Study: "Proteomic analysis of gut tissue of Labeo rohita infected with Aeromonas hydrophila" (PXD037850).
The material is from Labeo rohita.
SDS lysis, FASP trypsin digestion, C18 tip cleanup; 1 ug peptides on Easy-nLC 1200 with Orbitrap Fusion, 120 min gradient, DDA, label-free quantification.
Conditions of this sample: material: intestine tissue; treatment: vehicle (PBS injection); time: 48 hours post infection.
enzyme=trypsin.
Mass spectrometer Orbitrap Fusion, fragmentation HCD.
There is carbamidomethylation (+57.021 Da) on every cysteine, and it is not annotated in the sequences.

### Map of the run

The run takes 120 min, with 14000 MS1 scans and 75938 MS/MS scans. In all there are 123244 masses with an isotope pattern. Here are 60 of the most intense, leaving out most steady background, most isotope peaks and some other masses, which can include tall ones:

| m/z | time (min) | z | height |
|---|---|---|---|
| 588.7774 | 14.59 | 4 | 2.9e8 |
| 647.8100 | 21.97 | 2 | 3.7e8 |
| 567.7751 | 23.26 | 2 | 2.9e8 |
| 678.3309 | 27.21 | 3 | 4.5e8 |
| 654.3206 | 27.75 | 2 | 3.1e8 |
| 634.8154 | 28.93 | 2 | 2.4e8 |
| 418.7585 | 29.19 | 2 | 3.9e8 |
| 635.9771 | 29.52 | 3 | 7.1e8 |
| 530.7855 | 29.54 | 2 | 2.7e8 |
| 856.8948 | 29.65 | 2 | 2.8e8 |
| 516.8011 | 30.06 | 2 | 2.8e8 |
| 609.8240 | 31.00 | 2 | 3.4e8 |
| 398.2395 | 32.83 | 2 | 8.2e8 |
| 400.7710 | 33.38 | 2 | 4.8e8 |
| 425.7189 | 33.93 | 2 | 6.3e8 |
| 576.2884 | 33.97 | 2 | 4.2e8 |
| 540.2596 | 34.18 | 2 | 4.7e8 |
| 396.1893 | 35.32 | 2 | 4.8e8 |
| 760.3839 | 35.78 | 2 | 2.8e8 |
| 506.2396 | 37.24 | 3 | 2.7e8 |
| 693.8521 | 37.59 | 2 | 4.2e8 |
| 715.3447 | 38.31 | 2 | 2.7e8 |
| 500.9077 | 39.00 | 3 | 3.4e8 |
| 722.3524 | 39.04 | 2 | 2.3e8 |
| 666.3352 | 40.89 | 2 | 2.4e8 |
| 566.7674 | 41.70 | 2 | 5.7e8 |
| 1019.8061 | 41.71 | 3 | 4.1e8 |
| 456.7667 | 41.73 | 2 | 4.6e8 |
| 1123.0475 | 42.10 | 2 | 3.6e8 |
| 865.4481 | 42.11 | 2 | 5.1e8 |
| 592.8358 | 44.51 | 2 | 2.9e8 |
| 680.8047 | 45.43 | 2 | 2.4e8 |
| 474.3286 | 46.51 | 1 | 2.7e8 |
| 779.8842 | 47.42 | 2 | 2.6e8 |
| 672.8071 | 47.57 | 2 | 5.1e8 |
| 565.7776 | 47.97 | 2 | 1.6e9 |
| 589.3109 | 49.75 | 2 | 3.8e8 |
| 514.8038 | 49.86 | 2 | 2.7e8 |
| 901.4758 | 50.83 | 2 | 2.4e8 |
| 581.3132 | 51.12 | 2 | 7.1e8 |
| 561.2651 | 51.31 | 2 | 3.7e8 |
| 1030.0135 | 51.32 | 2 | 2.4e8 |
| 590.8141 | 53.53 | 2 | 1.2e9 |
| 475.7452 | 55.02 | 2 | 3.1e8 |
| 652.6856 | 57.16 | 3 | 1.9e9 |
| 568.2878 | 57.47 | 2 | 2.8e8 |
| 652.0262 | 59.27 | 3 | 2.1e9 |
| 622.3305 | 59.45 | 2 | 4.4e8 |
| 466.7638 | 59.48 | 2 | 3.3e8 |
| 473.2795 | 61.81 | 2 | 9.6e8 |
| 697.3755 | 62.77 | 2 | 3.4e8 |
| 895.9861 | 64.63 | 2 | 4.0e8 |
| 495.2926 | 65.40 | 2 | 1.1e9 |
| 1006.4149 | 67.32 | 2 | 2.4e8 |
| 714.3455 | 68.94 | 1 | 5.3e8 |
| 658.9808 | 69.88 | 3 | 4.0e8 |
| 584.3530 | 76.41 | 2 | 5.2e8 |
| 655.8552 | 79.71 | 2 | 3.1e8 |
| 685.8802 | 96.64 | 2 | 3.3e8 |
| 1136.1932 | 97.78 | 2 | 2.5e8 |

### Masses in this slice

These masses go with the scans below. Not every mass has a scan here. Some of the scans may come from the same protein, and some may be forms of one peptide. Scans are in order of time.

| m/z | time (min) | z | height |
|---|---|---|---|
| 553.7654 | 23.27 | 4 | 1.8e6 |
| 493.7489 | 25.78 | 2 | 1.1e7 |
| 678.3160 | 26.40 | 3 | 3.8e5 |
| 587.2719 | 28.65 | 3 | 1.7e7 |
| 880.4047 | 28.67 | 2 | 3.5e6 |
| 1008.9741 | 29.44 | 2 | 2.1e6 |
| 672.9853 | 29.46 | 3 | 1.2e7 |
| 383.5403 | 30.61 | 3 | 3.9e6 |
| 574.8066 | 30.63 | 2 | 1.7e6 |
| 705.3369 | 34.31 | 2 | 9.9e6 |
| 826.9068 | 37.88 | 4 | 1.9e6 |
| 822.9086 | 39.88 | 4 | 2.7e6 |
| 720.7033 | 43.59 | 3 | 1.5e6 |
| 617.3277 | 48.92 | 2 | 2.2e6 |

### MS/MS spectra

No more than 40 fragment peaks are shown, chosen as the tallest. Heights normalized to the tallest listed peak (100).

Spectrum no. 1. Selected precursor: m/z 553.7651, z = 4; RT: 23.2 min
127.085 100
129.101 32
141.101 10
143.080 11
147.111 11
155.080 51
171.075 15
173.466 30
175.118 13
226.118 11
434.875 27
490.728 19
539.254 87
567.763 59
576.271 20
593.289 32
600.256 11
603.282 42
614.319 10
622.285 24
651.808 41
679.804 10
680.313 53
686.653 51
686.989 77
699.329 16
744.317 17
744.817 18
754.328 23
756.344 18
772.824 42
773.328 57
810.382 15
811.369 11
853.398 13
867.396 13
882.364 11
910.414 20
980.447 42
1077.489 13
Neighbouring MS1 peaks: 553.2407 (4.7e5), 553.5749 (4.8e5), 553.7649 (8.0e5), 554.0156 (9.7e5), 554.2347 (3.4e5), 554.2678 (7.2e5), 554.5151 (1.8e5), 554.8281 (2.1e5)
Peaks accounted for: 175.118 (y1); 576.271 (y6); 810.382 (y8); 867.396 (y9); 980.447 (y10); 490.728 (y10(2+)); 1077.489 (y11); 539.254 (y11(2+)); 567.763 (y12(2+)); 603.282 (y13(2+)); 651.808 (y14(2+)); 434.875 (y14(3+)); 680.313 (y15(2+)); 686.653 (y22(3+)); 155.080 (b2); 754.328 (b8); 853.398 (b9); 910.414 (b10); 127.085 (a2); 143.080 (P[Oxidation]G-CO internal); 171.075 (P[Oxidation]G internal); 226.118 (GPA internal); 600.256 (P[Oxidation]GKDGE internal); 686.989 (y22(3+)+i)
First choice: GPP[Oxidation]GKDGEVGPAGPP[Oxidation]GPHGSAGER
ID confidence: 65%
Protein: Collagen alpha-2(V) chain (H4Q32_008511, A0ABQ8MDP2), if the peptide is right

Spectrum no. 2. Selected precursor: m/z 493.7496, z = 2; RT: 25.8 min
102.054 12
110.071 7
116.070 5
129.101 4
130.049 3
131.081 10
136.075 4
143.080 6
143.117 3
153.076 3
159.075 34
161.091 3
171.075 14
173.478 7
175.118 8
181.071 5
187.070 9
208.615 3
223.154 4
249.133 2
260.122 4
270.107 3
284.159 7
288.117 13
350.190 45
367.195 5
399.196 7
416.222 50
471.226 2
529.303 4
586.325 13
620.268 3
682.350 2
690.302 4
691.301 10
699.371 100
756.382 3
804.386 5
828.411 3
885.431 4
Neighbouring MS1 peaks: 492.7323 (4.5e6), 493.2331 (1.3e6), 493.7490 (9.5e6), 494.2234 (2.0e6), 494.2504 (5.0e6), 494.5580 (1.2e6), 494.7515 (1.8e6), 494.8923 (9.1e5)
Peaks accounted for: 175.118 (y1); 416.222 (y4); 529.303 (y5); 586.325 (y6); 699.371 (y7); 350.190 (y7(2+)); 828.411 (y8); 885.431 (y9); 159.075 (b2); 288.117 (b3); 399.196 (y4-NH3); 682.350 (y7-NH3); 270.107 (b3-H2O); 131.081 (a2); 260.122 (a3); 143.080 (P[Oxidation]G-CO internal); 171.075 (P[Oxidation]G internal); 187.070 (GE internal); 284.159 (P[Oxidation]GL internal); 102.054 (immonium E)
First choice: TGEP[Oxidation]GLP[Oxidation]GAR
ID confidence: 75%
Protein: Collagen alpha-2(V) chain (H4Q32_008511, A0ABQ8MDP2), if the peptide is right

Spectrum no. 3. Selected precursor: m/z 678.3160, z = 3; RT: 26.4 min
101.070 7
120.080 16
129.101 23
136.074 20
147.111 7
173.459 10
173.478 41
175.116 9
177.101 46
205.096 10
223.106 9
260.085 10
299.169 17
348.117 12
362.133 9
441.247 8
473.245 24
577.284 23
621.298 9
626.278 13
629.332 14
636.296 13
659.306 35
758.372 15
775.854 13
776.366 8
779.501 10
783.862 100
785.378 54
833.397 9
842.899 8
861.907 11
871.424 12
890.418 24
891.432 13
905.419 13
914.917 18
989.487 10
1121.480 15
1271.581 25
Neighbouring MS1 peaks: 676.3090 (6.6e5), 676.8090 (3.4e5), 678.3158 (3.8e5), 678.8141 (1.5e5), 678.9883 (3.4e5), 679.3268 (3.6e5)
Peaks accounted for: 175.116 (y1); 473.245 (y4); 629.332 (y6); 1271.581 (y13); 636.296 (y13(2+)); 785.378 (y16(2+)); 842.899 (y17(2+)); 914.917 (y19(2+)); 659.306 (y20(3+)); 205.096 (b2); 776.366 (y16-H2O(2+)); 177.101 (a2); 260.085 (SGD internal); 299.169 (P[Oxidation]GK internal); 101.070 (immonium Q); 120.080 (immonium F)
First choice: GFSGDP[Oxidation]GKP[Oxidation]GEQGSAGVP[Oxidation]GQR
ID confidence: 40%
Protein: Collagen alpha-2(V) chain (H4Q32_008511, A0ABQ8MDP2), if the peptide is right

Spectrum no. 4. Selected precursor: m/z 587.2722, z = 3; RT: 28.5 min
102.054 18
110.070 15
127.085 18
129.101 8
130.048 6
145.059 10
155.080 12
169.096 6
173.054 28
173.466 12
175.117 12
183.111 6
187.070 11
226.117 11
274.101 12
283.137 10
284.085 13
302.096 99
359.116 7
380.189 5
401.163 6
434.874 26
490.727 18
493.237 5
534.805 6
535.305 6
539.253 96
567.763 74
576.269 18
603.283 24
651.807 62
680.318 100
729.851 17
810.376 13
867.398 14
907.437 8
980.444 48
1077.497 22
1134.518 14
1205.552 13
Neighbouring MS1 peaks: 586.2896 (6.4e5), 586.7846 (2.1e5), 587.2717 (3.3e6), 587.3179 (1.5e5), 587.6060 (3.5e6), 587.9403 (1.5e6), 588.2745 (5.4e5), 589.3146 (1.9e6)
Peaks accounted for: 175.117 (y1); 576.269 (y6); 810.376 (y8); 867.398 (y9); 980.444 (y10); 490.727 (y10(2+)); 1077.497 (y11); 539.253 (y11(2+)); 1134.518 (y12); 567.763 (y12(2+)); 1205.552 (y13); 603.283 (y13(2+)); 651.807 (y14(2+)); 680.318 (y15(2+)); 729.851 (y16(2+)); 173.054 (b2); 302.096 (b3); 401.163 (b4); 284.085 (b3-H2O); 145.059 (a2); 274.101 (a3); 127.085 (GP-CO internal); 155.080 (GP internal); 169.096 (PA internal); 187.070 (GE internal); 226.117 (GPA internal); 283.137 (GPAG internal); 493.237 (PAGPP[Oxidation]G internal); 102.054 (immonium E); 110.070 (immonium H)
First choice: DGEVGPAGPP[Oxidation]GPHGSAGER
ID confidence: 90%
Protein: Collagen alpha-2(V) chain (H4Q32_008511, A0ABQ8MDP2)

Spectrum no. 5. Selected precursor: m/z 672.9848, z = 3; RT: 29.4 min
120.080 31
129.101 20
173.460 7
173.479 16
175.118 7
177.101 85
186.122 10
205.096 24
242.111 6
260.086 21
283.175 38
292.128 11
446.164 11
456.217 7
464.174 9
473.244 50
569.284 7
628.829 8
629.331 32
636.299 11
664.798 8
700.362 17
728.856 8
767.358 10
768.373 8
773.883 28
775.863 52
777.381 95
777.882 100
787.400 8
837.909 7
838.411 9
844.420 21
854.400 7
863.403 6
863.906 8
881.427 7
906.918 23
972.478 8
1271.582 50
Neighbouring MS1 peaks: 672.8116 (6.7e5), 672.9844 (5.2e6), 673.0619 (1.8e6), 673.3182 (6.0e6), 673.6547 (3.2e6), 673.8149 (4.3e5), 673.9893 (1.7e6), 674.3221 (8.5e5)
Peaks accounted for: 175.118 (y1); 473.244 (y4); 629.331 (y6); 700.362 (y7); 787.400 (y8); 844.420 (y9); 972.478 (y10); 1271.582 (y13); 636.299 (y13(2+)); 728.856 (y15(2+)); 777.381 (y16(2+)); 863.403 (y18(2+)); 906.918 (y19(2+)); 205.096 (b2); 292.128 (b3); 464.174 (b5); 456.217 (y4-NH3); 768.373 (y16-H2O(2+)); 854.400 (y18-H2O(2+)); 446.164 (b5-H2O); 177.101 (a2); 186.122 (GK internal); 260.086 (SGD internal); 283.175 (PGK internal); 120.080 (immonium F); 777.882 (y16(2+)+i); 863.906 (y18(2+)+i)
First choice: GFSGDPGKP[Oxidation]GEQGSAGVP[Oxidation]GQR
ID confidence: 70%
Protein: Collagen alpha-2(V) chain (H4Q32_008511, A0ABQ8MDP2), if the peptide is right

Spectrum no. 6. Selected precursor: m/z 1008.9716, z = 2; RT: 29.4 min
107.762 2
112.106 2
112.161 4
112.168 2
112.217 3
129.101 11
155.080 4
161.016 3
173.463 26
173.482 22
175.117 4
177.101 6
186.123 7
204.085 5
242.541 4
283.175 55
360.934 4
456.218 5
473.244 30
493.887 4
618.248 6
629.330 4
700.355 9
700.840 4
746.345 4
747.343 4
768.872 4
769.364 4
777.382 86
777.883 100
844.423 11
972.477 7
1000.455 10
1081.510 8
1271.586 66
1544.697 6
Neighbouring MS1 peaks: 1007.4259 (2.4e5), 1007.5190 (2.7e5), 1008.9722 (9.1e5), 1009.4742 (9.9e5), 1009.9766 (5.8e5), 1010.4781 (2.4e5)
Peaks accounted for: 175.117 (y1); 473.244 (y4); 629.330 (y6); 844.423 (y9); 972.477 (y10); 1271.586 (y13); 700.355 (y14(2+)); 777.382 (y16(2+)); 618.248 (b7); 746.345 (b8); 1544.697 (b17); 456.218 (y4-NH3); 768.872 (y16-NH3(2+)); 177.101 (a2); 1000.455 (parent-NH3(2+)); 155.080 (PG internal); 186.123 (GK internal); 283.175 (PGK internal); 777.883 (y16(2+)+i)
First choice: GFSGDPGKP[Oxidation]GEQGSAGVP[Oxidation]GQR
ID confidence: 40%
Protein: Collagen alpha-2(V) chain (H4Q32_008511, A0ABQ8MDP2), if the peptide is right

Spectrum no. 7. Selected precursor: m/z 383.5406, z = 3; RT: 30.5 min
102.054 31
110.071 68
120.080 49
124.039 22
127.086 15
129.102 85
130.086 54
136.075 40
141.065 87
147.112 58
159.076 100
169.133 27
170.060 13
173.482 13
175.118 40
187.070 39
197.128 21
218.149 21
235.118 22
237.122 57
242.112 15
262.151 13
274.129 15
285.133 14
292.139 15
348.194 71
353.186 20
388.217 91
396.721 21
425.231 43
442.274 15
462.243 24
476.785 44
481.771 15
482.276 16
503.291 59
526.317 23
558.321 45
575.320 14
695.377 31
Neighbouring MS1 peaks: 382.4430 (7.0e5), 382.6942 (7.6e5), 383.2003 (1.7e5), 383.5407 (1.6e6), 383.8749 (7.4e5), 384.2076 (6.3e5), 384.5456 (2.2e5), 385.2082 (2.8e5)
Peaks accounted for: 147.112 (y1); 218.149 (y2); 388.217 (y4); 558.321 (y6); 695.377 (y7); 348.194 (y7(2+)); 396.721 (y8(2+)); 425.231 (y9(2+)); 481.771 (y10(2+)); 187.070 (b2); 129.102 (y1-H2O); 130.086 (y1-NH3); 159.076 (a2); 235.118 (PH internal); 242.112 (P[Oxidation]GA internal); 292.139 (GPH internal); 102.054 (immonium E); 110.071 (immonium H); 482.276 (y10(2+)+i)
First choice: GELGPHGLP[Oxidation]GAK
ID confidence: 75%
Protein: Collagen alpha-2(V) chain (H4Q32_008511, A0ABQ8MDP2), if the peptide is right

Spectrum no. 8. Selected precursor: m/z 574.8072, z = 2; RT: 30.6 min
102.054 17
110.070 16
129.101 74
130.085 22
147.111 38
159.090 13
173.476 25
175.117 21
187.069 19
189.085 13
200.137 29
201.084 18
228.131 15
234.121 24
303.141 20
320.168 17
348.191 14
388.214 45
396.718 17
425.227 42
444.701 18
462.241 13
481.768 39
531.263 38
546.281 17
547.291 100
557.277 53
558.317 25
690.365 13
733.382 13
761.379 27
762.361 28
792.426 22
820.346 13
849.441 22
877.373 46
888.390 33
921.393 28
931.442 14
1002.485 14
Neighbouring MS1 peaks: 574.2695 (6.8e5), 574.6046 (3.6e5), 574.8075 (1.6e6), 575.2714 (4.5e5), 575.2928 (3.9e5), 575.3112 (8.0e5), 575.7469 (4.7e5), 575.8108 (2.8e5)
Peaks accounted for: 147.111 (y1); 388.214 (y4); 558.317 (y6); 348.191 (y7(2+)); 792.426 (y8); 396.718 (y8(2+)); 849.441 (y9); 425.227 (y9(2+)); 481.768 (y10(2+)); 187.069 (b2); 761.379 (b8); 931.442 (b10); 1002.485 (b11); 129.101 (y1-H2O); 130.085 (y1-NH3); 200.137 (y2-H2O); 102.054 (immonium E); 110.070 (immonium H)
First choice: GELGPHGLP[Oxidation]GAK
ID confidence: 75%
Protein: Collagen alpha-2(V) chain (H4Q32_008511, A0ABQ8MDP2), if the peptide is right

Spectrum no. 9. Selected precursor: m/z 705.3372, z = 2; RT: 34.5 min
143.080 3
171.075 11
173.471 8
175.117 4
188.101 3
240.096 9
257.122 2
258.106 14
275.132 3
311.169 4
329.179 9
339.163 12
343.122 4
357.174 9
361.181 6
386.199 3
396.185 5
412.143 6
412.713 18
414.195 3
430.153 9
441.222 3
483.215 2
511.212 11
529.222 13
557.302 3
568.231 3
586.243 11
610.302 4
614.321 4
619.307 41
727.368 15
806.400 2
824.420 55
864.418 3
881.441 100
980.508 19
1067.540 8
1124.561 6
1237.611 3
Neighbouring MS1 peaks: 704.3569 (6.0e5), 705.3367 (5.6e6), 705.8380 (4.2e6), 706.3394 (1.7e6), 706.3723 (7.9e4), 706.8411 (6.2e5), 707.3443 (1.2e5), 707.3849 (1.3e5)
Peaks accounted for: 175.117 (y1); 361.181 (y3); 557.302 (y5); 614.321 (y6); 727.368 (y7); 824.420 (y8); 412.713 (y8(2+)); 881.441 (y9); 441.222 (y9(2+)); 980.508 (y10); 1067.540 (y11); 1124.561 (y12); 1237.611 (y13); 619.307 (y13(2+)); 343.122 (b4); 430.153 (b5); 529.222 (b6); 586.243 (b7); 864.418 (y9-NH3); 610.302 (y13-H2O(2+)); 412.143 (b5-H2O); 511.212 (b6-H2O); 568.231 (b7-H2O); 258.106 (a3); 143.080 (P[Oxidation]G-CO internal); 171.075 (P[Oxidation]G internal); 311.169 (GPVG internal); 357.174 (P[Oxidation]GSV internal); 414.195 (P[Oxidation]GSVG internal)
First choice: GDP[Oxidation]GSVGPP[Oxidation]GPVGER
ID confidence: 90%
Protein: Collagen alpha-2(V) chain (H4Q32_008511, A0ABQ8MDP2)

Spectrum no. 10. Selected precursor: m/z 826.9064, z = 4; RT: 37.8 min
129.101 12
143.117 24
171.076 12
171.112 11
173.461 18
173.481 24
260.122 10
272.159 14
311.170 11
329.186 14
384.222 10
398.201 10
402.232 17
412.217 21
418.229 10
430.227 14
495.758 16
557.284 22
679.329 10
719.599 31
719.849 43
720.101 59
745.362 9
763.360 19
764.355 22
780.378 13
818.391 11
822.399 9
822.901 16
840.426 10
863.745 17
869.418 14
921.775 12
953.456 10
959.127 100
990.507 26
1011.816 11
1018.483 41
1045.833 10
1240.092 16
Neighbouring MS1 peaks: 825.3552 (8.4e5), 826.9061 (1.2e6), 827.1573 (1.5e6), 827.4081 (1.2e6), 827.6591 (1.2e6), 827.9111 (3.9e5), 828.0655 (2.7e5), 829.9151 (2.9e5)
Peaks accounted for: 418.229 (y4); 557.284 (y12(2+)); 764.355 (y16(2+)); 1018.483 (y22(2+)); 869.418 (y28(3+)); 959.127 (y31(3+)); 1011.816 (y33(3+)); 171.112 (b2); 272.159 (b3); 430.227 (b5); 129.101 (y1-H2O); 953.456 (y21-NH3(2+)); 311.170 (b4-H2O); 412.217 (b5-H2O); 143.117 (a2); 402.232 (a5); 822.399 (parent-H2O(4+)); 171.076 (P[Oxidation]G internal); 260.122 (TGT internal); 398.201 (P[Oxidation]GVQ internal)
First choice: GLTGTP[Oxidation]GVQGAEGKP[Oxidation]GPLGAP[Oxidation]GEDGRP[Oxidation]GPAGSP[Oxidation]GTK
ID confidence: 25%
Next best: GLTGTP[Oxidation]GVQGAEGKP[Oxidation]GPLGAP[Oxidation]GEDGRP[Oxidation]GP[Oxidation]AGSPGTK, 10%
Protein: Collagen alpha-2(V) chain (H4Q32_008511, A0ABQ8MDP2), if the peptide is right

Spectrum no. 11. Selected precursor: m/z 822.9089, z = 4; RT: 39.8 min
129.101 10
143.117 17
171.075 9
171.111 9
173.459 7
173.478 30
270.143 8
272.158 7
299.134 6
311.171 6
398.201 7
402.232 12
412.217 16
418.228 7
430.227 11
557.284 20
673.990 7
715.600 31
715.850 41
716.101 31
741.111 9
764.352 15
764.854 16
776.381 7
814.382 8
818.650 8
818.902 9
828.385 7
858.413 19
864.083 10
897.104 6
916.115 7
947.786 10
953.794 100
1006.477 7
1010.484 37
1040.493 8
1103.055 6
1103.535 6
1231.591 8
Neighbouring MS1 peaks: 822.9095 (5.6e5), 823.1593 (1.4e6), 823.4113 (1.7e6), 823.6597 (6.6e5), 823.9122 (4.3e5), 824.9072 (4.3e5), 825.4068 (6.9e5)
Peaks accounted for: 418.228 (y4); 557.284 (y12(2+)); 764.352 (y16(2+)); 828.385 (y18(2+)); 1010.484 (y22(2+)); 673.990 (y22(3+)); 1231.591 (y27(2+)); 864.083 (y28(3+)); 897.104 (y29(3+)); 916.115 (y30(3+)); 953.794 (y31(3+)); 1006.477 (y33(3+)); 171.111 (b2); 272.158 (b3); 430.227 (b5); 129.101 (y1-H2O); 311.171 (b4-H2O); 412.217 (b5-H2O); 143.117 (a2); 402.232 (a5); 818.650 (parent-NH3(4+)); 171.075 (P[Oxidation]G internal); 270.143 (P[Oxidation]GV internal); 299.134 (GAP[Oxidation]G internal); 398.201 (P[Oxidation]GVQ internal); 764.854 (y16(2+)+i); 818.902 (parent-NH3(4+)+i)
First choice: GLTGTP[Oxidation]GVQGAEGKPGPLGAP[Oxidation]GEDGRP[Oxidation]GPAGSP[Oxidation]GTK
ID confidence: 30%
Next best: GLTGTP[Oxidation]GVQGAEGKPGPLGAP[Oxidation]GEDGRP[Oxidation]GP[Oxidation]AGSPGTK, 5%
Protein: Collagen alpha-2(V) chain (H4Q32_008511, A0ABQ8MDP2), if the peptide is right

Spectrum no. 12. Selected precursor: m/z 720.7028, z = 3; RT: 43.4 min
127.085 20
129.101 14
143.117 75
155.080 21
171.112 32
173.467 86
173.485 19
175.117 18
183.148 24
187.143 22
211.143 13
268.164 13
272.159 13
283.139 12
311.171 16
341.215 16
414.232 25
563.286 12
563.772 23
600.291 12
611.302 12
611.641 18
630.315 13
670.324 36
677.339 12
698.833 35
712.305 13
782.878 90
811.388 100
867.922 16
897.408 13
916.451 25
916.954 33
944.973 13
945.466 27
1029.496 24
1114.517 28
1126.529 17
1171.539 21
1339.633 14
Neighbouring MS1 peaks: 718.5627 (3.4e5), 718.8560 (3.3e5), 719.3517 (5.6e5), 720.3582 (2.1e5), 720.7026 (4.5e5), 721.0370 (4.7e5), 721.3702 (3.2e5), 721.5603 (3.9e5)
Peaks accounted for: 414.232 (y4); 600.291 (y6); 1114.517 (y11); 1171.539 (y12); 1339.633 (y14); 670.324 (y14(2+)); 698.833 (y15(2+)); 782.878 (y17(2+)); 811.388 (y18(2+)); 867.922 (y19(2+)); 916.451 (y20(2+)); 944.973 (y21(2+)); 630.315 (y21(3+)); 171.112 (b2); 272.159 (b3); 129.101 (y1-H2O); 897.408 (y9-NH3); 311.171 (b4-H2O); 143.117 (a2); 127.085 (GP-CO internal); 155.080 (GP internal); 183.148 (PI-CO internal); 211.143 (PI internal); 268.164 (GPI internal); 283.139 (GPAG internal); 916.954 (y20(2+)+i)
First choice: GLTGPIGPAGPAGP[Oxidation]SGEKGEP[Oxidation]GPK
ID confidence: 65%
Protein: Collagen alpha-2(V) chain (H4Q32_008511, A0ABQ8MDP2), if the peptide is right

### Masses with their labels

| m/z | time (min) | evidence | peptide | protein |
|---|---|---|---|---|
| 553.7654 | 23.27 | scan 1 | GPP[Oxidation]GKDGEVGPAGPP[Oxidation]GPHGSAGER (uncertain) | Collagen alpha-2(V) chain (A0ABQ8MDP2), if the peptide is right |
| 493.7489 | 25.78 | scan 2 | TGEP[Oxidation]GLP[Oxidation]GAR (uncertain) | Collagen alpha-2(V) chain (A0ABQ8MDP2), if the peptide is right |
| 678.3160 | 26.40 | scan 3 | GFSGDP[Oxidation]GKP[Oxidation]GEQGSAGVP[Oxidation]GQR (only a guess) | Collagen alpha-2(V) chain (A0ABQ8MDP2), if the peptide is right |
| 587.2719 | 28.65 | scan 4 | DGEVGPAGPP[Oxidation]GPHGSAGER | Collagen alpha-2(V) chain (A0ABQ8MDP2) |
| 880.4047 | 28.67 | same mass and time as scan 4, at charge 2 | DGEVGPAGPP[Oxidation]GPHGSAGER | Collagen alpha-2(V) chain (A0ABQ8MDP2) |
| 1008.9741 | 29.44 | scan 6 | GFSGDPGKP[Oxidation]GEQGSAGVP[Oxidation]GQR (only a guess) | Collagen alpha-2(V) chain (A0ABQ8MDP2), if the peptide is right |
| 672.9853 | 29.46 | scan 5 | GFSGDPGKP[Oxidation]GEQGSAGVP[Oxidation]GQR (uncertain) | Collagen alpha-2(V) chain (A0ABQ8MDP2), if the peptide is right |
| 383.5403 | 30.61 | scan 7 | GELGPHGLP[Oxidation]GAK (uncertain) | Collagen alpha-2(V) chain (A0ABQ8MDP2), if the peptide is right |
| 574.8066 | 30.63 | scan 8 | GELGPHGLP[Oxidation]GAK (uncertain) | Collagen alpha-2(V) chain (A0ABQ8MDP2), if the peptide is right |
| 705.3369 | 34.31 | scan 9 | GDP[Oxidation]GSVGPP[Oxidation]GPVGER | Collagen alpha-2(V) chain (A0ABQ8MDP2) |
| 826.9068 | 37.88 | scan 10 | GLTGTP[Oxidation]GVQGAEGKP[Oxidation]GPLGAP[Oxidation]GEDGRP[Oxidation]GPAGSP[Oxidation]GTK (only a guess) | Collagen alpha-2(V) chain (A0ABQ8MDP2), if the peptide is right |
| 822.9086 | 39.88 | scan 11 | GLTGTP[Oxidation]GVQGAEGKPGPLGAP[Oxidation]GEDGRP[Oxidation]GPAGSP[Oxidation]GTK (only a guess) | Collagen alpha-2(V) chain (A0ABQ8MDP2), if the peptide is right |
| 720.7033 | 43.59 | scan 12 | GLTGPIGPAGPAGP[Oxidation]SGEKGEP[Oxidation]GPK (uncertain) | Collagen alpha-2(V) chain (A0ABQ8MDP2), if the peptide is right |
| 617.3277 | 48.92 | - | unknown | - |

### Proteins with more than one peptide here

- Scans 4 and 9: 2 peptides of Collagen alpha-2(V) chain (H4Q32_008511, A0ABQ8MDP2). These scans cover residues 476-490 and 616-634 of its 1458 residues. Scans 1, 2, 3, 5, 6, 7, 8, 10, 11 and 12 may belong here too.